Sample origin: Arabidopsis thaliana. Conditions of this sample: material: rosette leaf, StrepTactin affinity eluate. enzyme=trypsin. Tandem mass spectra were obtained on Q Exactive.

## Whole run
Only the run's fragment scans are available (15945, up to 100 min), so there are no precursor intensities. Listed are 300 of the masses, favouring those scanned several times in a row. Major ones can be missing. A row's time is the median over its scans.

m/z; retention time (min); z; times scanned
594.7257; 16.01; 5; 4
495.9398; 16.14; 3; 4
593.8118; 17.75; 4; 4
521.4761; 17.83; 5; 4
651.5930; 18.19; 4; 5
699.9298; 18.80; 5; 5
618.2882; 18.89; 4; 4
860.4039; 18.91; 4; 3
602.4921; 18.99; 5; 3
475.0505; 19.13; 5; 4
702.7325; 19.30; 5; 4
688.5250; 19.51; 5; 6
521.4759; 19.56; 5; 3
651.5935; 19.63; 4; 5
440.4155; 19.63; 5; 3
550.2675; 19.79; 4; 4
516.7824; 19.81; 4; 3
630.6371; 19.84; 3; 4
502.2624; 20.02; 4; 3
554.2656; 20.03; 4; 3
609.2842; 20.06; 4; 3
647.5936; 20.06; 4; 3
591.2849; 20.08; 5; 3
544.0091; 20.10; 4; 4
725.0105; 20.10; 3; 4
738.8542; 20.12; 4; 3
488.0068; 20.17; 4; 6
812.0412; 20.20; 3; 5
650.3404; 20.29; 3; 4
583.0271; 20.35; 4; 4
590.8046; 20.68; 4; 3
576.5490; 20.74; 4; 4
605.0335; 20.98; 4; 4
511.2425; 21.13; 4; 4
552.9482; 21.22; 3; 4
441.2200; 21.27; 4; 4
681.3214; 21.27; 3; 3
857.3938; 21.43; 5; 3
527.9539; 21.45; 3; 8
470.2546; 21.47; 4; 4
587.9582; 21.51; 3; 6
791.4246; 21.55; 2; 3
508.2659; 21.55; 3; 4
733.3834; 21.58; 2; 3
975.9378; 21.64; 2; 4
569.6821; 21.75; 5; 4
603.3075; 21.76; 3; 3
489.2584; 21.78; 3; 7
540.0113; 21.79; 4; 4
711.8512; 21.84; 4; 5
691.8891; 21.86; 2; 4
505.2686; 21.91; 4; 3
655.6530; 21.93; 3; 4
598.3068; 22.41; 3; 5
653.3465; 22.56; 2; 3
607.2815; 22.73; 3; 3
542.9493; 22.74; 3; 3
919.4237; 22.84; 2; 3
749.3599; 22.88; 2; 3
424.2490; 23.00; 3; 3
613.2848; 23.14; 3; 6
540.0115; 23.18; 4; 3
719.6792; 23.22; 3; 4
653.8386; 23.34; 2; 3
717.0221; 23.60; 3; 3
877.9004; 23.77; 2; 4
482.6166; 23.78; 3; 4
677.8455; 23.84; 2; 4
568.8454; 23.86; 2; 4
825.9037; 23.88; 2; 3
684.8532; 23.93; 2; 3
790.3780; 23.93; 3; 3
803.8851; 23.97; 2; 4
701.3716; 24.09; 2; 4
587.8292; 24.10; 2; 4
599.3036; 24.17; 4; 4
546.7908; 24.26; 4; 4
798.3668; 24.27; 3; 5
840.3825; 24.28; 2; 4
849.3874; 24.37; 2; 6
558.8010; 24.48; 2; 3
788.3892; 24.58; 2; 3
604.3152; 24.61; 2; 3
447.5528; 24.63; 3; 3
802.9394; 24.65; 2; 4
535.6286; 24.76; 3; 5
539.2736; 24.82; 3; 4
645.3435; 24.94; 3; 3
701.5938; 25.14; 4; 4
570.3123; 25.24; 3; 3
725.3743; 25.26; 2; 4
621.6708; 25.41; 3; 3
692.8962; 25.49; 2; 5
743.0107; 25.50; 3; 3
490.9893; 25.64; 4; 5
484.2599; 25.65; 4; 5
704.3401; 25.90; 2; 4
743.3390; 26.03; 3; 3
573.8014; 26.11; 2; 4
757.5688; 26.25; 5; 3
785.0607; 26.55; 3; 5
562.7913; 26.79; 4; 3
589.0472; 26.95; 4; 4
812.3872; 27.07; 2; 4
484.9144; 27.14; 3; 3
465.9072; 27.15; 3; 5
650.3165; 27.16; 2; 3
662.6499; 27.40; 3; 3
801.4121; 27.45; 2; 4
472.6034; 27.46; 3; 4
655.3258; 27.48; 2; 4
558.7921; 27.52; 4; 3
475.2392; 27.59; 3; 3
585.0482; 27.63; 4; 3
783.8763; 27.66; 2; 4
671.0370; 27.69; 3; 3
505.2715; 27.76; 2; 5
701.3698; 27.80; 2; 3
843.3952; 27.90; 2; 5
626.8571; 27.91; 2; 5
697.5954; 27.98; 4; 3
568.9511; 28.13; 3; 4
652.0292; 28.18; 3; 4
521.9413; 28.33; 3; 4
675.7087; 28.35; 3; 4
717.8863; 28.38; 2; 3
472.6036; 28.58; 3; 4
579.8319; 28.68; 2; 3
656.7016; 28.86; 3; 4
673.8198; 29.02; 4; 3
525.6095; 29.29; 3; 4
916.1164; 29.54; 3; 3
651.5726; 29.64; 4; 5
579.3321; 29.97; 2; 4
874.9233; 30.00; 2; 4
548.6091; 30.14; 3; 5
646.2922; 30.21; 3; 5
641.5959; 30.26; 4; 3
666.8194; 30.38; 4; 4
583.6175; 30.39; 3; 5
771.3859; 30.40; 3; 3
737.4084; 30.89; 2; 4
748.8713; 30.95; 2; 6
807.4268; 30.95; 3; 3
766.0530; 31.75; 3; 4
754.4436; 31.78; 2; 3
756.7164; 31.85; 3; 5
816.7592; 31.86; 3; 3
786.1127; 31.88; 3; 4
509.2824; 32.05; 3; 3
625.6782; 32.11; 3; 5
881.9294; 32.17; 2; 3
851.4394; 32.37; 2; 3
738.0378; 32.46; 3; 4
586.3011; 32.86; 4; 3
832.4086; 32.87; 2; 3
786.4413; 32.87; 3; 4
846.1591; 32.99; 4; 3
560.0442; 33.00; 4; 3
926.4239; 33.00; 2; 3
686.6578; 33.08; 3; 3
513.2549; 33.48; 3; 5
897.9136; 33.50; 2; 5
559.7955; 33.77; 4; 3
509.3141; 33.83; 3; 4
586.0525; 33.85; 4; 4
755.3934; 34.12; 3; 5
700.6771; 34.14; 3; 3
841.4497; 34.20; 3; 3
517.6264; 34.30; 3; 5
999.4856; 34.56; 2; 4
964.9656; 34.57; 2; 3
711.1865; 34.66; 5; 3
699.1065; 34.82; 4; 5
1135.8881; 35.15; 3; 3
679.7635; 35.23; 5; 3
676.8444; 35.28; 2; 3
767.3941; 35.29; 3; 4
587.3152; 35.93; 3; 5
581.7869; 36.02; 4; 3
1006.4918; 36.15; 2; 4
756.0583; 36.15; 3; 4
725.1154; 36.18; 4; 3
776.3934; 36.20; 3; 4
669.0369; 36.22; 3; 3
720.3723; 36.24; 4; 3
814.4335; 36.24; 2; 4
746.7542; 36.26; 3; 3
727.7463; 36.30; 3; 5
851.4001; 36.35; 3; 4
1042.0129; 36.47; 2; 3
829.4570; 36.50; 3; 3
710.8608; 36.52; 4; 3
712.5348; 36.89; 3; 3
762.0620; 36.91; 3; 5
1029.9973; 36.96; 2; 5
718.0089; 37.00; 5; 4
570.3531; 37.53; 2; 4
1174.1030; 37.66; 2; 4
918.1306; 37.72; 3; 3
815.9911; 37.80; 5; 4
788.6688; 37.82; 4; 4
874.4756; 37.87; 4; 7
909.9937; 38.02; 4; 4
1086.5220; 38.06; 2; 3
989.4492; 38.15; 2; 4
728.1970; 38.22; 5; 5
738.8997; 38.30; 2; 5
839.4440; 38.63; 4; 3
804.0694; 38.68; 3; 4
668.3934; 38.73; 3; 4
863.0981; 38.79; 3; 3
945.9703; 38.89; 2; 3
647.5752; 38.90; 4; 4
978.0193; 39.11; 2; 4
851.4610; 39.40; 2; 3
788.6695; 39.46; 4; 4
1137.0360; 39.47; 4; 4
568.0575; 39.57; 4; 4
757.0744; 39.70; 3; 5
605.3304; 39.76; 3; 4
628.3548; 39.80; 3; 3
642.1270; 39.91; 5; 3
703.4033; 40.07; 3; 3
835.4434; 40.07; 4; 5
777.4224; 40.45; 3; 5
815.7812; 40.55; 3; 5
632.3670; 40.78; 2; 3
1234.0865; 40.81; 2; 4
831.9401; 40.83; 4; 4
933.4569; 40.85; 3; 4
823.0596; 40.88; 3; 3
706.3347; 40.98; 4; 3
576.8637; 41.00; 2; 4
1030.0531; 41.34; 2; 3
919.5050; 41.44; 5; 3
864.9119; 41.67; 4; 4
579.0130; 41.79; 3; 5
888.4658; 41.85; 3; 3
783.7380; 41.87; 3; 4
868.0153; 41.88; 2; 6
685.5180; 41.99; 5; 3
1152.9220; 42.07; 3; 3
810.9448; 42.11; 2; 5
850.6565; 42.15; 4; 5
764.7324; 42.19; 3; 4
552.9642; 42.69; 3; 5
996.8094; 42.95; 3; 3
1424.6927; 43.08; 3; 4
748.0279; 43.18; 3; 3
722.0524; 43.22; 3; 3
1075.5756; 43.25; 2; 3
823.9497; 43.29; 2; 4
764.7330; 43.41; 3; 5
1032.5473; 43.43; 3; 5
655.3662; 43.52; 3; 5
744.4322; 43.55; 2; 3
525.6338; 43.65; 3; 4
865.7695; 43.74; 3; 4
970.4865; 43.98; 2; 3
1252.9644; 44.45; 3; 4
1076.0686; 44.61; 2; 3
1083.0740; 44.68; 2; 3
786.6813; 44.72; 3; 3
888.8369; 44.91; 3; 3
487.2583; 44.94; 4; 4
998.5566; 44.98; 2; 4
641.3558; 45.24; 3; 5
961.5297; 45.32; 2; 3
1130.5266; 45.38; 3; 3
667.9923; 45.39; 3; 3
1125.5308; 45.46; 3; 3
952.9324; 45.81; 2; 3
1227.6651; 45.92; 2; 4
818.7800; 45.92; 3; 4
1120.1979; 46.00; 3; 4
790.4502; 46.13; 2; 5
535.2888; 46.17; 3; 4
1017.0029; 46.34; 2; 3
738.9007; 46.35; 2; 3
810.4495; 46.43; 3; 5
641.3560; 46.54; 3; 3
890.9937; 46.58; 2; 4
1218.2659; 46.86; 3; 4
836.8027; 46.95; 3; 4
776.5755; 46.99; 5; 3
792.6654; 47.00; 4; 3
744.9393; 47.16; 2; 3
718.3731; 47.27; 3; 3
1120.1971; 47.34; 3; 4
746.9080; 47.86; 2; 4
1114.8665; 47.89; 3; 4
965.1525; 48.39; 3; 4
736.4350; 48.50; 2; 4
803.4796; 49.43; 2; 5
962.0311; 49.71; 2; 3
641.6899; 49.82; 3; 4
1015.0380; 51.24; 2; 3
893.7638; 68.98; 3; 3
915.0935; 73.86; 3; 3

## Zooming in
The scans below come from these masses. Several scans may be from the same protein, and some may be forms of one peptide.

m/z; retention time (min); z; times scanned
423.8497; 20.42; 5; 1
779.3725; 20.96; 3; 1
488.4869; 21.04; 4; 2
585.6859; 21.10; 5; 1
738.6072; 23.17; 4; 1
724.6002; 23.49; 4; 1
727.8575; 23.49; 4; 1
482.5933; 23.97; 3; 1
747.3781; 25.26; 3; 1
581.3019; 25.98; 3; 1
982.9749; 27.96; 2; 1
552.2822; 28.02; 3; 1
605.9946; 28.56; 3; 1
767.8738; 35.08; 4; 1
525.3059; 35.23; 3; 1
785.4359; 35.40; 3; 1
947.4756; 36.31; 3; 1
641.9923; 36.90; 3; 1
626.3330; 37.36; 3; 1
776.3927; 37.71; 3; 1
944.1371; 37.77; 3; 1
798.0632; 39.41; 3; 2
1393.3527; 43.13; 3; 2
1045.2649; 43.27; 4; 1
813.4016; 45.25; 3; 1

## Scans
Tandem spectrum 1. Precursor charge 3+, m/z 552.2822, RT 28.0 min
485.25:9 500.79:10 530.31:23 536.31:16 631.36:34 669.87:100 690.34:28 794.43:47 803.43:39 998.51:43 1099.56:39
Ions assigned: 530.31 = y4; 631.36 = y5; 794.43 = y6; 998.51 = y8; 1099.56 = y9
Top hit: GPSAATATGFYTFHVK (confidence 0.90)
Source protein: 2-oxoglutarate dehydrogenase, mitochondrial (At3g55410, F4IWV2)

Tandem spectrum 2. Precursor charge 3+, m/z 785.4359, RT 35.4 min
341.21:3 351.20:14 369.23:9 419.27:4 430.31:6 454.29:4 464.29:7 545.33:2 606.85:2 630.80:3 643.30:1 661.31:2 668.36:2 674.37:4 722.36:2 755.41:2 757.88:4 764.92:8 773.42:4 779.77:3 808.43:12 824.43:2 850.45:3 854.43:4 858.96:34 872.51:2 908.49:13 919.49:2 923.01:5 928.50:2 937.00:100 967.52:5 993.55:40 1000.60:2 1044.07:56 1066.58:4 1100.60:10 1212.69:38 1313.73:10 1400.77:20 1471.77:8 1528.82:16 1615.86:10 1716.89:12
Ions assigned: 351.20 = b4-H2O; 430.31 = y4; 464.29 = b5-H2O; 545.33 = y5; 606.85 = y11²⁺; 674.37 = y6; 764.92 = y15²⁺; 779.77 = precursor-NH3³⁺; 808.43 = y16²⁺; 850.45 = y17-NH3²⁺; 858.96 = y17²⁺; 872.51 = y8; 908.49 = y18²⁺; 928.50 = y19-NH3²⁺; 937.00 = y19²⁺; 993.55 = y20²⁺; 1000.60 = y9; 1044.07 = y21²⁺; 1100.60 = y22²⁺; 1212.69 = y11; 1313.73 = y12; 1400.77 = y13; 1528.82 = y15; 1615.86 = y16; 1716.89 = y17
Top hit: GPITIGVTSGASTPDKVVEDALVK (confidence 0.99)
Source protein: 4-hydroxy-3-methylbut-2-enyl diphosphate reductase, chloroplastic (ISPH, Q94B35)

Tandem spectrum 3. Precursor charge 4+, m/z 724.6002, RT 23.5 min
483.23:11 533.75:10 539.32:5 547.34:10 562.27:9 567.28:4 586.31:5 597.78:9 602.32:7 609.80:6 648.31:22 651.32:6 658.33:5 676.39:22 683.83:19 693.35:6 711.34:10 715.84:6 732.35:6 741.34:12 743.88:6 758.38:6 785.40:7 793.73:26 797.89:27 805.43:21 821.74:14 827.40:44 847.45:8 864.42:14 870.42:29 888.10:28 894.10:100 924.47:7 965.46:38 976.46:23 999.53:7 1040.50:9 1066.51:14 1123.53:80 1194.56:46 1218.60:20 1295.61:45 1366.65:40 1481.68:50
Ions assigned: 483.23 = y7²⁺; 533.75 = y8²⁺; 547.34 = y4; 562.27 = y9²⁺; 597.78 = y10²⁺; 648.31 = y11²⁺; 651.32 = b12²⁺; 676.39 = y5; 683.83 = y12²⁺; 732.35 = y13-H2O²⁺; 741.34 = y13²⁺; 793.73 = y21³⁺; 797.89 = y14²⁺; 805.43 = y6; 827.40 = y22³⁺; 870.42 = y23³⁺; 894.10 = y24³⁺; 965.46 = y7; 976.46 = y17²⁺; 1040.50 = y18²⁺; 1066.51 = y8; 1123.53 = y9; 1194.56 = y10; 1295.61 = y11; 1366.65 = y12; 1481.68 = y13
Top hit: SQAETGEIKGHYLN(deam)ATAGTC(cam)EEMIKR (confidence 0.50) or SQAETGEIKGHYLN(deam)ATAGTC(cam)EEMLKR (confidence 0.50)
The sequence fits with Ile and with Leu.
Source protein: Ribulose bisphosphate carboxylase large chain (rbcL, O03042)

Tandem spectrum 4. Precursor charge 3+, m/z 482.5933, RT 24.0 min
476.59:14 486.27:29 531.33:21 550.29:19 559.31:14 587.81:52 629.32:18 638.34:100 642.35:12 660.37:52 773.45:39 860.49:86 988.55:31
Ions assigned: 476.59 = precursor-H2O³⁺; 486.27 = y8-NH3²⁺; 531.33 = y4; 550.29 = y9-H2O²⁺; 559.31 = y9²⁺; 587.81 = y10²⁺; 629.32 = y11-H2O²⁺; 638.34 = y11²⁺; 642.35 = y5-H2O; 660.37 = y5; 773.45 = y6; 860.49 = y7; 988.55 = y8
Top hit: GITGEQSLEDRLK (confidence 0.99)
Source protein: Monothiol glutaredoxin-S17 (GRXS17, Q9ZPH2)

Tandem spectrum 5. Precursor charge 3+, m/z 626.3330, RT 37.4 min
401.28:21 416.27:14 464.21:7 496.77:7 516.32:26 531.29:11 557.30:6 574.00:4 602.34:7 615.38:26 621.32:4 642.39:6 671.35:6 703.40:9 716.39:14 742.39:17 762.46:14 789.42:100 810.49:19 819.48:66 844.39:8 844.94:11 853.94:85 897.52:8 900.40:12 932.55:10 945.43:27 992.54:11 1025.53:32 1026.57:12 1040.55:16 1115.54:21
Ions assigned: 464.21 = b8-H2O²⁺; 516.32 = y4; 615.38 = y5; 703.40 = y12²⁺; 762.46 = y6; 789.42 = y14²⁺; 819.48 = y7; 844.39 = b7; 844.94 = y15-H2O²⁺; 853.94 = y15²⁺; 932.55 = y8; 945.43 = b8; 1115.54 = b10
Top hit: (cam)-LEGDRESTLGFVDLLR (confidence 0.80)
Source protein: Ribulose bisphosphate carboxylase large chain (rbcL, O03042), if the peptide is right

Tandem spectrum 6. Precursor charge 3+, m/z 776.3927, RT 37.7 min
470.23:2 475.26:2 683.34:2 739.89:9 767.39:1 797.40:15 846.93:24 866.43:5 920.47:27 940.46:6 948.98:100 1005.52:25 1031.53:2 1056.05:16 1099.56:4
Ions assigned: 470.23 = b5-H2O; 475.26 = int(FVDL); 683.34 = y10²⁺; 739.89 = y11²⁺; 797.40 = y12²⁺; 846.93 = y13²⁺; 866.43 = y6; 920.47 = y14²⁺; 940.46 = y15-NH3²⁺; 948.98 = y15²⁺; 1005.52 = y16²⁺; 1056.05 = y17²⁺; 1099.56 = y18²⁺
Top hit: ESTLGFVDLLRDDYVEK(cam)DR (confidence 0.50) or ESTLGFVDLLRDDYVEKD(cam)R (confidence 0.15) or ESTLGFVDLLRDDYVE(cam)KDR (confidence 0.05)
The fragments leave the site open.
Source protein: Ribulose bisphosphate carboxylase large chain (rbcL, O03042), if the peptide is right

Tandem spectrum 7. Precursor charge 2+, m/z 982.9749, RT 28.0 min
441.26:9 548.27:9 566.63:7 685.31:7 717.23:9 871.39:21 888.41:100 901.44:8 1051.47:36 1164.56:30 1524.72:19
Ions assigned: 548.27 = y5; 685.31 = b6-NH3; 871.39 = y9-NH3; 888.41 = y9; 1051.47 = y10; 1164.56 = y11; 1524.72 = y14
Top hit: AQQIC(cam)TVLYPGDATENGK (confidence 0.90)
Source protein: Alpha-glucan phosphorylase 2, cytosolic (PHS2, Q9SD76)

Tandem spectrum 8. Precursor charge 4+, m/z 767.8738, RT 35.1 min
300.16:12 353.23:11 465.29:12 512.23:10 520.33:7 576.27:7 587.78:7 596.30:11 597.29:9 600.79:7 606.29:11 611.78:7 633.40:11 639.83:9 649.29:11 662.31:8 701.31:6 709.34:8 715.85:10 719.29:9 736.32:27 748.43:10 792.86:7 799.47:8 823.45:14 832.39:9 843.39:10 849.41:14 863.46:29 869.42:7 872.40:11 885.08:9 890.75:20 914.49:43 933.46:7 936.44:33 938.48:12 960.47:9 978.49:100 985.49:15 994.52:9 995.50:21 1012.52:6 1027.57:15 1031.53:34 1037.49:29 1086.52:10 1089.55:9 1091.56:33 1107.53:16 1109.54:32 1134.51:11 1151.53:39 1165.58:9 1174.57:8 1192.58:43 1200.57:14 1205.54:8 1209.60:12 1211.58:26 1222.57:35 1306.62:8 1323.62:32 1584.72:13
Ions assigned: 300.16 = b3; 512.23 = y3; 576.27 = y9²⁺; 611.78 = y10²⁺; 649.29 = y4; 662.31 = y11²⁺; 709.34 = int(PIVM(ox)HD); 719.29 = y5-NH3; 736.32 = y5; 792.86 = y14²⁺; 832.39 = y6-NH3; 843.39 = y15²⁺; 849.41 = y6; 890.75 = y23³⁺; 936.44 = y7; 1037.49 = y8; 1089.55 = b10-H2O; 1107.53 = b10; 1134.51 = y9-NH3; 1151.53 = y9; 1205.54 = y10-NH3; 1222.57 = y10; 1323.62 = y11; 1584.72 = y14
Top hit: ELGVPIVM(ox)HDYLTGGFTANTSLSHYC(cam)R(me) (confidence 0.85)
Source protein: Ribulose bisphosphate carboxylase large chain (rbcL, O03042)

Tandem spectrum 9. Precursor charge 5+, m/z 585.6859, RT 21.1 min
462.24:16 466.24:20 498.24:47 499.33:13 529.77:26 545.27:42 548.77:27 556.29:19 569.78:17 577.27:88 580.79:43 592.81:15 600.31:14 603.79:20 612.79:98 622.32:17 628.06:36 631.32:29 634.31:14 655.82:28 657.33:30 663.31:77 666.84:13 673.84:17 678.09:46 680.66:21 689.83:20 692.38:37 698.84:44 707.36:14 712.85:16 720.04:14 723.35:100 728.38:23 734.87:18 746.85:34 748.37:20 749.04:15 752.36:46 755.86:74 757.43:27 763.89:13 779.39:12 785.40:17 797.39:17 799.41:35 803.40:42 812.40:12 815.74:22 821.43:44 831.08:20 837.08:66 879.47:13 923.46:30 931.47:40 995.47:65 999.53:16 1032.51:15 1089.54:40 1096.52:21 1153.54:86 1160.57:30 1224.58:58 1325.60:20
Ions assigned: 462.24 = int(YLNA); 466.24 = y7-CH4SO²⁺; 498.24 = y7²⁺; 545.27 = y9-CH4SO²⁺; 548.77 = y8²⁺; 569.78 = b11²⁺; 577.27 = y9²⁺; 603.79 = y10-H2O²⁺; 612.79 = y10²⁺; 631.32 = y11-CH4SO²⁺; 663.31 = y11²⁺; 666.84 = y12-CH4SO²⁺; 689.83 = y12-H2O²⁺; 692.38 = y5; 698.84 = y12²⁺; 746.85 = y13-H2O²⁺; 755.86 = y13²⁺; 803.40 = y21³⁺; 812.40 = y14²⁺; 821.43 = y6; 837.08 = y22³⁺; 931.47 = y7-CH4SO; 995.47 = y7; 1089.54 = y9-CH4SO; 1096.52 = y8; 1153.54 = y9; 1160.57 = y10-CH4SO; 1224.58 = y10; 1325.60 = y11
Top hit: SQAETGEIKGHYLNATAGTC(pam)EEM(ox)IKR (confidence 0.45) or SQAETGEIKGHYLNATAGTC(pam)EEM(ox)LKR (confidence 0.45)
The sequence fits with Ile and with Leu.
Source protein: Ribulose bisphosphate carboxylase large chain (rbcL, O03042)

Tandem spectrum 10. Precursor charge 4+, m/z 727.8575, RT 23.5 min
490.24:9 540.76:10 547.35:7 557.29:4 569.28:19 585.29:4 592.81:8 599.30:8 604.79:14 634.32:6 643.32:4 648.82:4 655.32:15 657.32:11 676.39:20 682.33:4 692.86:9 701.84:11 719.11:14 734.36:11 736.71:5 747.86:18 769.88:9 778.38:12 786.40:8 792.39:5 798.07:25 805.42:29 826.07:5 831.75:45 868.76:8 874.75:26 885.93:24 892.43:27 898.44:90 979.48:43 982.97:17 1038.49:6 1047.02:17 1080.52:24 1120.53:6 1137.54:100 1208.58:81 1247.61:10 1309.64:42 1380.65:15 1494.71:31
Ions assigned: 490.24 = y7²⁺; 540.76 = y8²⁺; 547.35 = y4; 569.28 = y9²⁺; 604.79 = y10²⁺; 655.32 = y11²⁺; 676.39 = y5; 682.33 = y12-NH3²⁺; 747.86 = y13²⁺; 798.07 = y21³⁺; 805.42 = y6; 831.75 = y22³⁺; 874.75 = y23³⁺; 885.93 = y15²⁺; 898.44 = y24³⁺; 979.48 = y7; 982.97 = y17²⁺; 1038.49 = y18-NH3²⁺; 1047.02 = y18²⁺; 1080.52 = y8; 1120.53 = b11-H2O; 1137.54 = y9; 1208.58 = y10; 1309.64 = y11; 1380.65 = y12; 1494.71 = y13
Top hit: SQAETGEIKGHYLNATAGTC(pam)EEMIKR (confidence 0.45) or SQAETGEIKGHYLNATAGTC(pam)EEMLKR (confidence 0.45)
The sequence fits with Ile and with Leu.
Source protein: Ribulose bisphosphate carboxylase large chain (rbcL, O03042)

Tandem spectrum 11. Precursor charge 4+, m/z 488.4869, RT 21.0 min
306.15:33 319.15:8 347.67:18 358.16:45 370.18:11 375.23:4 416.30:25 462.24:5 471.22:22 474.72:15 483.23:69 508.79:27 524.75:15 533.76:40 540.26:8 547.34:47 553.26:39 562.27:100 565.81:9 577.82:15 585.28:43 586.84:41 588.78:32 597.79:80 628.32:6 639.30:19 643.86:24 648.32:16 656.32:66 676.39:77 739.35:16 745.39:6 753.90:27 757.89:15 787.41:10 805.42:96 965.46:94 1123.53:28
Ions assigned: 370.18 = b7-H2O²⁺; 416.30 = y3; 462.24 = int(YLNA); 474.72 = y7-NH3²⁺; 483.23 = y7²⁺; 524.75 = y8-H2O²⁺; 533.76 = y8²⁺; 547.34 = y4; 553.26 = y9-H2O²⁺; 562.27 = y9²⁺; 585.28 = b5; 588.78 = y10-H2O²⁺; 597.79 = y10²⁺; 628.32 = a6; 639.30 = b6-NH3; 648.32 = y11²⁺; 656.32 = b6; 676.39 = y5; 739.35 = b7-H2O; 787.41 = y6-H2O; 805.42 = y6; 965.46 = y7; 1123.53 = y9
Top hit: GHYLNATAGTC(cam)EEMIKR (confidence 0.50) or GHYLNATAGTC(cam)EEMLKR (confidence 0.50)
The sequence fits with Ile and with Leu.
Source protein: Ribulose bisphosphate carboxylase large chain (rbcL, O03042) (or a close relative)

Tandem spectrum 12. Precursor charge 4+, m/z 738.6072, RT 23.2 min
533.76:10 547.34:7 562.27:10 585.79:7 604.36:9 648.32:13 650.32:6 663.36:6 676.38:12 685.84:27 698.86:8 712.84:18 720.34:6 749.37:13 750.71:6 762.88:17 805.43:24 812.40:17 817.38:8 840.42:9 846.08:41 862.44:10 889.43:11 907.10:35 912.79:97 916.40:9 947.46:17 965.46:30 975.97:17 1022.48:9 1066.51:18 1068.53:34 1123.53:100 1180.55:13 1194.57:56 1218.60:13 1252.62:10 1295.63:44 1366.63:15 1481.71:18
Ions assigned: 533.76 = y8²⁺; 547.34 = y4; 562.27 = y9²⁺; 648.32 = y11²⁺; 676.38 = y5; 805.43 = y6; 812.40 = y21³⁺; 846.08 = y22³⁺; 912.79 = y24³⁺; 947.46 = y16²⁺; 965.46 = y7; 975.97 = y17²⁺; 1066.51 = y8; 1068.53 = y18²⁺; 1123.53 = y9; 1194.57 = y10; 1295.63 = y11; 1366.63 = y12
Top hit: SQAETGEIK(cam)GHYLNATAGTC(cam)EEMIKR (confidence 0.40) or SQAETGEIK(cam)GHYLNATAGTC(cam)EEMLKR (confidence 0.40)
The sequence fits with Ile and with Leu.
Source protein: Ribulose bisphosphate carboxylase large chain (rbcL, O03042), if the peptide is right

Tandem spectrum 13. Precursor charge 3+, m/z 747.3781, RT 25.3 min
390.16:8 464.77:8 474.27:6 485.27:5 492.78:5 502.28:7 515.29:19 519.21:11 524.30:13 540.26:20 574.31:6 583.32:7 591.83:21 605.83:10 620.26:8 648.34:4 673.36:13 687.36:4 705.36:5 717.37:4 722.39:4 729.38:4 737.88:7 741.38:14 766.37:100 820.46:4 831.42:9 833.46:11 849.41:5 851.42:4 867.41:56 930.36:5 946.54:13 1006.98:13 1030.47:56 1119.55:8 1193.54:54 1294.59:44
Ions assigned: 464.77 = b8-H2O²⁺; 485.27 = b5; 515.29 = b9-H2O²⁺; 519.21 = int(PEYE); 524.30 = b9²⁺; 540.26 = y4; 605.83 = b10²⁺; 620.26 = int(PEYET); 648.34 = b6; 687.36 = b11²⁺; 737.88 = b12²⁺; 741.38 = precursor-H2O³⁺; 766.37 = y6; 833.46 = b7; 849.41 = y7-H2O; 867.41 = y7; 946.54 = b8; 1006.98 = y15²⁺; 1030.47 = y8; 1193.54 = y9; 1294.59 = y10
Top hit: AGVKEYK(cam)LTYYTPEYETK (confidence 0.55) or AGVK(cam)EYKLTYYTPEYETK (confidence 0.10)
The fragments leave the site open.
Source protein: Ribulose bisphosphate carboxylase large chain (rbcL, O03042), if the peptide is right

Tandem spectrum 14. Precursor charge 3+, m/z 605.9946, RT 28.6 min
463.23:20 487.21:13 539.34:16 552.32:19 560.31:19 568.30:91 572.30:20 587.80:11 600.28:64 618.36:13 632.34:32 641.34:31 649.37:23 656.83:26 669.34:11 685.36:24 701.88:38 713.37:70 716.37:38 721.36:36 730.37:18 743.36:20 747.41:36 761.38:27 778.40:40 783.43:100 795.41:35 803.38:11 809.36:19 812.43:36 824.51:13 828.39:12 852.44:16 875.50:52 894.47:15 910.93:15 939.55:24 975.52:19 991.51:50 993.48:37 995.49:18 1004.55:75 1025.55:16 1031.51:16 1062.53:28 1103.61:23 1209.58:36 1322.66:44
Ions assigned: 552.32 = y9²⁺; 568.30 = y14³⁺; 600.28 = b5; 618.36 = y5; 656.83 = b11²⁺; 701.88 = y12²⁺; 713.37 = b6; 721.36 = b12-H2O²⁺; 730.37 = b12²⁺; 747.41 = y6; 778.40 = b13-NH3²⁺; 783.43 = y13²⁺; 812.43 = b7; 875.50 = y7; 1004.55 = y8; 1103.61 = y9
Top hit: LHYGELVEKENFLPK (confidence 0.99)
Source protein: 4-hydroxy-3-methylbut-2-enyl diphosphate reductase, chloroplastic (ISPH, Q94B35)

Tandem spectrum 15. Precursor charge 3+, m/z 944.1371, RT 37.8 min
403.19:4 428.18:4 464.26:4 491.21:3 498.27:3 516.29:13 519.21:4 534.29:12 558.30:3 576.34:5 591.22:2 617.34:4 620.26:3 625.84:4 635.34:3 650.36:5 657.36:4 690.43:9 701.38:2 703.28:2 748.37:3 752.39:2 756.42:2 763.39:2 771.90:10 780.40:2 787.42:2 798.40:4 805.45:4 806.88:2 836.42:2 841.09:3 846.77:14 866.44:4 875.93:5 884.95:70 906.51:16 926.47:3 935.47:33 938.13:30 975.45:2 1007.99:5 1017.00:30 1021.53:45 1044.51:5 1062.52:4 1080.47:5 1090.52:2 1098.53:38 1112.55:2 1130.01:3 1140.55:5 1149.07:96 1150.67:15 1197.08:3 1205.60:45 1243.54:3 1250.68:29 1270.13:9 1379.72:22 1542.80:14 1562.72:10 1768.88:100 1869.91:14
Ions assigned: 403.19 = b3-H2O; 428.18 = int(TYY); 464.26 = y4; 491.21 = int(YTPE); 516.29 = b4-H2O; 519.21 = int(PEYE); 534.29 = b4; 617.34 = b5-H2O; 620.26 = int(PEYET); 625.84 = y11²⁺; 635.34 = b5; 690.43 = y6; 763.39 = y13-NH3²⁺; 771.90 = y13²⁺; 780.40 = b6-H2O; 798.40 = b6; 805.45 = y7; 836.42 = y14²⁺; 846.77 = y21³⁺; 875.93 = y15-H2O²⁺; 884.95 = y15²⁺; 906.51 = y8; 926.47 = y16-H2O²⁺; 935.47 = y16²⁺; 938.13 = precursor-H2O³⁺; 1007.99 = y17-H2O²⁺; 1017.00 = y17²⁺; 1021.53 = y9; 1044.51 = b8-H2O; 1062.52 = b8; 1098.53 = y18²⁺; 1140.55 = y19-NH3²⁺; 1149.07 = y19²⁺; 1197.08 = y20-NH3²⁺; 1205.60 = y20²⁺; 1250.68 = y11; 1379.72 = y12; 1542.80 = y13; 1562.72 = b12-H2O; 1768.88 = y15; 1869.91 = y16
Top hit: EYKLTYYTPEYETKDTDILAAFR (confidence 0.99)
Source protein: Ribulose bisphosphate carboxylase large chain (rbcL, O03042)

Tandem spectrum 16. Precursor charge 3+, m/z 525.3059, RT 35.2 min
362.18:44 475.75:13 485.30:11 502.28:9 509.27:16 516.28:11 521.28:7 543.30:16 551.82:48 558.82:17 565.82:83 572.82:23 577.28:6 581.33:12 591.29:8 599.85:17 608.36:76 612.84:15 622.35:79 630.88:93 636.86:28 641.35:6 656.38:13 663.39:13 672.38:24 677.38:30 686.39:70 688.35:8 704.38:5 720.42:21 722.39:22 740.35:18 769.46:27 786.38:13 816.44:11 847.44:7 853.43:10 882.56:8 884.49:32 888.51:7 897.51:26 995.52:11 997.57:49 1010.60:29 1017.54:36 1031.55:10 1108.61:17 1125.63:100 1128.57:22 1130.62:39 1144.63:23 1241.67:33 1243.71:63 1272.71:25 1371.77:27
Ions assigned: 362.18 = b3; 509.27 = b8²⁺; 565.82 = b9²⁺; 622.35 = b10²⁺; 677.38 = b11-H2O²⁺; 686.39 = b11²⁺; 888.51 = b7; 1017.54 = b8; 1130.62 = b9; 1243.71 = b10; 1371.77 = b11
Top hit: VFDIKREELLQLA (confidence 0.95)
Source protein: 4-hydroxy-3-methylbut-2-enyl diphosphate reductase, chloroplastic (ISPH, Q94B35)

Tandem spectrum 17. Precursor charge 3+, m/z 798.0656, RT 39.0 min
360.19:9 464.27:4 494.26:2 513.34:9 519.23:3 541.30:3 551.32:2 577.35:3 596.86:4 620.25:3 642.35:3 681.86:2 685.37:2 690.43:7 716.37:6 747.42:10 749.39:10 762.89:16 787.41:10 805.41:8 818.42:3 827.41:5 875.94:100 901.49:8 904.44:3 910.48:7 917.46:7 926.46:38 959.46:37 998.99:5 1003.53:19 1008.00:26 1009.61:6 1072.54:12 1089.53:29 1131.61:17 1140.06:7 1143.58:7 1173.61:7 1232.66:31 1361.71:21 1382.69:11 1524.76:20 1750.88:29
Ions assigned: 360.19 = b3-H2O; 577.35 = y5; 690.43 = y6; 762.89 = y13²⁺; 818.42 = y14-H2O²⁺; 827.41 = y14²⁺; 875.94 = y15²⁺; 917.46 = y16-H2O²⁺; 926.46 = y16²⁺; 998.99 = y17-H2O²⁺; 1003.53 = y9; 1008.00 = y17²⁺; 1089.53 = y18²⁺; 1131.61 = y10; 1140.06 = y19²⁺; 1232.66 = y11; 1361.71 = y12; 1524.76 = y13; 1750.88 = y15
Top hit: LTYYTPEYETKDTD(-h2o)ILAAFR (confidence 0.35) or LTYYTPEYETKD(-h2o)TDILAAFR (confidence 0.35) or LTYYTPEYETKDT(-h2o)DILAAFR (confidence 0.15)
The fragments leave the site open.
Source protein: Ribulose bisphosphate carboxylase large chain (rbcL, O03042)

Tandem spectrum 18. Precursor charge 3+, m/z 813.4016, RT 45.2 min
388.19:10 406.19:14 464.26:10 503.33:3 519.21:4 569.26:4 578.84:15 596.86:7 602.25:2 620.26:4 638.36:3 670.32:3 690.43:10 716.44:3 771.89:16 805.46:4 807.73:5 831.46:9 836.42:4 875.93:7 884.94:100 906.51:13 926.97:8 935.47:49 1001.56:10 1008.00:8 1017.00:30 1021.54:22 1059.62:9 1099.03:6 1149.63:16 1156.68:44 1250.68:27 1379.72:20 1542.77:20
Compared with scan 15, this peptide measures about 392.21 Da lighter. The peaks in common include scan 15's y11, y12, y13, y13²⁺, y14²⁺, y15²⁺, y16²⁺ and y17²⁺. Shifted by that mass: that scan's b6 to 406.19 (b3 here), b8 to 670.32 (b5 here).
Ions assigned: 388.19 = b3-H2O; 406.19 = b3; 464.26 = y4; 519.21 = int(PEYE); 569.26 = b4; 620.26 = int(PEYET); 670.32 = b5; 690.43 = y6; 771.89 = y13²⁺; 805.46 = y7; 807.73 = precursor-NH3³⁺; 836.42 = y14²⁺; 875.93 = y15-H2O²⁺; 884.94 = y15²⁺; 906.51 = y8; 935.47 = y16²⁺; 1008.00 = y17-H2O²⁺; 1017.00 = y17²⁺; 1021.54 = y9; 1149.63 = y10; 1250.68 = y11; 1379.72 = y12; 1542.77 = y13
Top hit: (fo)-LTYYTPEYETKDTDILAAFR (confidence 0.60) or LT(fo)YYTPEYETKDTDILAAFR (confidence 0.25)
The fragments leave the site open.
Source protein: Ribulose bisphosphate carboxylase large chain (rbcL, O03042)

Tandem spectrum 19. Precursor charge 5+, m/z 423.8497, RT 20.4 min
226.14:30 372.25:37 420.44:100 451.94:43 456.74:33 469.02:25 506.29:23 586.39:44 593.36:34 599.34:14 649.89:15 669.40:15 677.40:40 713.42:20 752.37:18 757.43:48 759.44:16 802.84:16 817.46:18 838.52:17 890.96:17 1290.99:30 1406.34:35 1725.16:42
Ions assigned: 420.44 = precursor-NH3⁵⁺; 451.94 = y12³⁺; 506.29 = y13³⁺; 586.39 = y5; 599.34 = b5; 649.89 = b11²⁺; 669.40 = b12-H2O²⁺; 677.40 = y12²⁺; 817.46 = y7
Top hit: DKLNKYGRPLLGC(pam)TIKPK (confidence 0.35)
Source protein: Ribulose bisphosphate carboxylase large chain (rbcL, O03042), if the peptide is right

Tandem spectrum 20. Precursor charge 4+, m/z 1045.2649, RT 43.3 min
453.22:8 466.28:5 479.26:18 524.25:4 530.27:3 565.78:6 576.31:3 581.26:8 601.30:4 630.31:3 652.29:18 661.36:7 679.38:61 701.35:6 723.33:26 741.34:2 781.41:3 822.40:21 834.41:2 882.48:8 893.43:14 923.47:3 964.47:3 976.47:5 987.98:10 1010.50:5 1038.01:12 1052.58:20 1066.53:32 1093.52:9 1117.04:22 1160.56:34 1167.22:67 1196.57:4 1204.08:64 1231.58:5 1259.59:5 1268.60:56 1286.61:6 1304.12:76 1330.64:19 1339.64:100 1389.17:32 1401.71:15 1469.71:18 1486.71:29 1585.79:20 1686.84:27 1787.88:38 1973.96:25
Ions assigned: 466.28 = y3; 479.26 = int(PQPGV); 581.26 = int(PPEEAG); 661.36 = b7-H2O; 679.38 = b7; 781.41 = y6; 882.48 = y7; 893.43 = y24³⁺; 1038.01 = y17²⁺; 1052.58 = y9; 1066.53 = y18²⁺; 1117.04 = y19²⁺; 1160.56 = y20²⁺; 1167.22 = y33³⁺; 1204.08 = y21²⁺; 1259.59 = y22-H2O²⁺; 1268.60 = y22²⁺; 1304.12 = y23²⁺; 1330.64 = b14; 1339.64 = y24²⁺; 1389.17 = y25²⁺; 1401.71 = b15; 1469.71 = y12-NH3; 1486.71 = y12; 1585.79 = y13; 1686.84 = y14; 1787.88 = y15; 1973.96 = y16
Top hit: VTPQPGVPPEEAGAAVAAESSTGTWTTVW(diox)TDGLTSLDRYK (confidence 0.85)
Source protein: Ribulose bisphosphate carboxylase large chain (rbcL, O03042)

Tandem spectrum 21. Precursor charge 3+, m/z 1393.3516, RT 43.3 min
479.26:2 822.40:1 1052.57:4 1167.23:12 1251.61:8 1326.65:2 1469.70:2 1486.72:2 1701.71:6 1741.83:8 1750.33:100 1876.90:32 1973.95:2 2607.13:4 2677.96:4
Ions assigned: 479.26 = int(PQPGV); 1052.57 = y9; 1469.70 = y12-NH3; 1486.72 = y12; 1741.83 = y33-NH3²⁺; 1750.33 = y33²⁺; 1876.90 = y36²⁺; 1973.95 = y16
Top hit: VTPQPGVPPEEAGAAVAAESSTGTWTTVW(diox)TDGLTSLDRYK (confidence 0.35)
Source protein: Ribulose bisphosphate carboxylase large chain (rbcL, O03042), if the peptide is right

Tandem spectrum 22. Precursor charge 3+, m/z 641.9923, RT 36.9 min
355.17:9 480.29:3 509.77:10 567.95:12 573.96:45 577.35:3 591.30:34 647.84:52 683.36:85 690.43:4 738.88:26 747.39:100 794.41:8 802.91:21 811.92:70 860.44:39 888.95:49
Ions assigned: 509.77 = y9²⁺; 573.96 = y15³⁺; 591.30 = y10²⁺; 647.84 = y11²⁺; 683.36 = y12²⁺; 738.88 = y13-NH3²⁺; 747.39 = y13²⁺; 802.91 = y14-H2O²⁺; 811.92 = y14²⁺; 860.44 = y15²⁺; 888.95 = y16²⁺
Top hit: FGPEQALYATAESLRDR (confidence 0.99)
Source protein: Alpha-glucan phosphorylase 2, cytosolic (PHS2, Q9SD76)

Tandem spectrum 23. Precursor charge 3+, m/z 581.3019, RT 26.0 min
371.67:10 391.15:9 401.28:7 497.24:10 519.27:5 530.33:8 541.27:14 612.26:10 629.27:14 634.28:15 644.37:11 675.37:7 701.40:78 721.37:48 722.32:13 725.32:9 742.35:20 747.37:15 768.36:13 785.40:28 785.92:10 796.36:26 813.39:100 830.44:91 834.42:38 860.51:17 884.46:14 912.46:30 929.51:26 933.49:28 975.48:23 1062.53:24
Ions assigned: 530.33 = y4; 629.27 = b5; 644.37 = y5; 701.40 = y6; 725.32 = b6-NH3; 742.35 = b6; 785.40 = a7; 785.92 = y14²⁺; 796.36 = b7-NH3; 813.39 = b7; 830.44 = y7; 912.46 = b8; 929.51 = y8
Top hit: (cam)-NEGRDLAVEGNEIIR (confidence 0.75) or NE(cam)GRDLAVEGNEIIR (confidence 0.05)
The fragments leave the site open.
Source protein: Ribulose bisphosphate carboxylase large chain (rbcL, O03042), if the peptide is right

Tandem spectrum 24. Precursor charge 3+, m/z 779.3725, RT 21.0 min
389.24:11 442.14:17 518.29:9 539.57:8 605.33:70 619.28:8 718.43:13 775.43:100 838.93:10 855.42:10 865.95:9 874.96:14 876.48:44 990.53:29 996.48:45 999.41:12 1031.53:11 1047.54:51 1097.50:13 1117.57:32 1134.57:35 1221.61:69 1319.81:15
Ions assigned: 389.24 = y3; 518.29 = y4; 605.33 = y5; 775.43 = y7; 838.93 = y18²⁺; 865.95 = y19-NH3²⁺; 876.48 = y8; 990.53 = y9; 996.48 = y21²⁺; 999.41 = b11-NH3; 1047.54 = y10; 1097.50 = b12-H2O; 1117.57 = y11-NH3; 1134.57 = y11; 1221.61 = y12
Top hit: ESQDEAGKGGGVSSGNTGLSETLR (confidence 0.90)
Source protein: Monothiol glutaredoxin-S17 (GRXS17, Q9ZPH2)

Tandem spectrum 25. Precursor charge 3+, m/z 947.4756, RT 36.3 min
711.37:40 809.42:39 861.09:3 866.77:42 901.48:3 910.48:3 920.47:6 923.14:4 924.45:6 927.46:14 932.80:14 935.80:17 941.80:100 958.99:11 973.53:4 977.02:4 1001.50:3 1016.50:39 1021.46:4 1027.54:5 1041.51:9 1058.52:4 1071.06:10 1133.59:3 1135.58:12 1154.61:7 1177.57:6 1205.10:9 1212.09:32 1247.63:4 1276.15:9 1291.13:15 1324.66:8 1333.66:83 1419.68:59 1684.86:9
Ions assigned: 711.37 = y11²⁺; 809.42 = y6; 866.77 = y22³⁺; 901.48 = b16²⁺; 920.47 = y15²⁺; 924.45 = y7; 941.80 = precursor-NH3³⁺; 958.99 = b17²⁺; 977.02 = y16²⁺; 1001.50 = b9; 1016.50 = b18²⁺; 1021.46 = y8-H2O; 1027.54 = y17²⁺; 1041.51 = b10-NH3; 1058.52 = b10; 1071.06 = y18²⁺; 1135.58 = y19²⁺; 1177.57 = y9-H2O; 1205.10 = y20-NH3²⁺; 1212.09 = b21²⁺; 1276.15 = b22²⁺; 1291.13 = y22-NH3²⁺; 1324.66 = b23-H2O²⁺; 1333.66 = b23²⁺; 1419.68 = b13
Top hit: LEGDRESTLGFVDLLRDDYVEKDR (confidence 0.99)
Source protein: Ribulose bisphosphate carboxylase large chain (rbcL, O03042)

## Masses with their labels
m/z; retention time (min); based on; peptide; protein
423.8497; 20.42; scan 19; DKLNKYGRPLLGC(pam)TIKPK (only a guess); rbcL, if the peptide is right
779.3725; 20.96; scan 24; ESQDEAGKGGGVSSGNTGLSETLR; GRXS17
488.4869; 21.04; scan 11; GHYLNATAGTC(cam)EEMIKR (I or L uncertain); rbcL (or a close relative)
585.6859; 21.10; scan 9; SQAETGEIKGHYLNATAGTC(pam)EEM(ox)IKR (I or L uncertain); rbcL
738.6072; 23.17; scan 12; SQAETGEIK(cam)GHYLNATAGTC(cam)EEMIKR (only a guess); rbcL, if the peptide is right
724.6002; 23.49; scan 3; SQAETGEIKGHYLN(deam)ATAGTC(cam)EEMIKR (I or L uncertain); rbcL
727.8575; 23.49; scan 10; SQAETGEIKGHYLNATAGTC(pam)EEMIKR (I or L uncertain); rbcL
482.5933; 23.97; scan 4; GITGEQSLEDRLK; GRXS17
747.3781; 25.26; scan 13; AGVKEYK(cam)LTYYTPEYETK (uncertain); rbcL, if the peptide is right
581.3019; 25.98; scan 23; (cam)-NEGRDLAVEGNEIIR (uncertain); rbcL, if the peptide is right
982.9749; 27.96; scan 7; AQQIC(cam)TVLYPGDATENGK; PHS2
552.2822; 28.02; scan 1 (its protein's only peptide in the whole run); GPSAATATGFYTFHVK; 2-oxoglutarate dehydrogenase, mitochondrial (F4IWV2) (rests on one peptide)
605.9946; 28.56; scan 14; LHYGELVEKENFLPK; ISPH
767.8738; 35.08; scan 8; ELGVPIVM(ox)HDYLTGGFTANTSLSHYC(cam)R(me); rbcL
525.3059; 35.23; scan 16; VFDIKREELLQLA; ISPH
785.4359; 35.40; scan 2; GPITIGVTSGASTPDKVVEDALVK; ISPH
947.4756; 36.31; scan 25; LEGDRESTLGFVDLLRDDYVEKDR; rbcL
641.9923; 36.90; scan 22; FGPEQALYATAESLRDR; PHS2
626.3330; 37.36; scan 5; (cam)-LEGDRESTLGFVDLLR (uncertain); rbcL, if the peptide is right
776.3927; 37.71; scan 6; ESTLGFVDLLRDDYVEK(cam)DR (uncertain); rbcL, if the peptide is right
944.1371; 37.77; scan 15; EYKLTYYTPEYETKDTDILAAFR; rbcL
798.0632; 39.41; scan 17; LTYYTPEYETKDTD(-h2o)ILAAFR (site uncertain); rbcL
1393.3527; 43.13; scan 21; VTPQPGVPPEEAGAAVAAESSTGTWTTVW(diox)TDGLTSLDRYK (only a guess); rbcL, if the peptide is right
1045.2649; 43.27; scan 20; VTPQPGVPPEEAGAAVAAESSTGTWTTVW(diox)TDGLTSLDRYK; rbcL
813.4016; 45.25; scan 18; (fo)-LTYYTPEYETKDTDILAAFR (site uncertain); rbcL

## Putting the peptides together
- Scans 2, 14 and 16: 3 peptides of 4-hydroxy-3-methylbut-2-enyl diphosphate reductase, chloroplastic (ISPH, Q94B35). These scans cover residues 415-466 of its 466 residues.
- Scans 3, 8, 9, 10, 11, 15, 17, 18, 20 and 25: 7 peptides of Ribulose bisphosphate carboxylase large chain (rbcL, O03042). These scans cover residues 19-81, 228-253, 259-285 and 335-358 of its 479 residues. 1 of the peptides could also come from a close relative. Scans 5, 6, 12, 13, 19, 21 and 23 may belong here too.
- Scans 4 and 24: 2 peptides of Monothiol glutaredoxin-S17 (GRXS17, Q9ZPH2). These scans cover residues 261-284 and 383-395 of its 488 residues.
- Scans 7 and 22: 2 peptides of Alpha-glucan phosphorylase 2, cytosolic (PHS2, Q9SD76). These scans cover residues 49-65 and 277-294 of its 841 residues.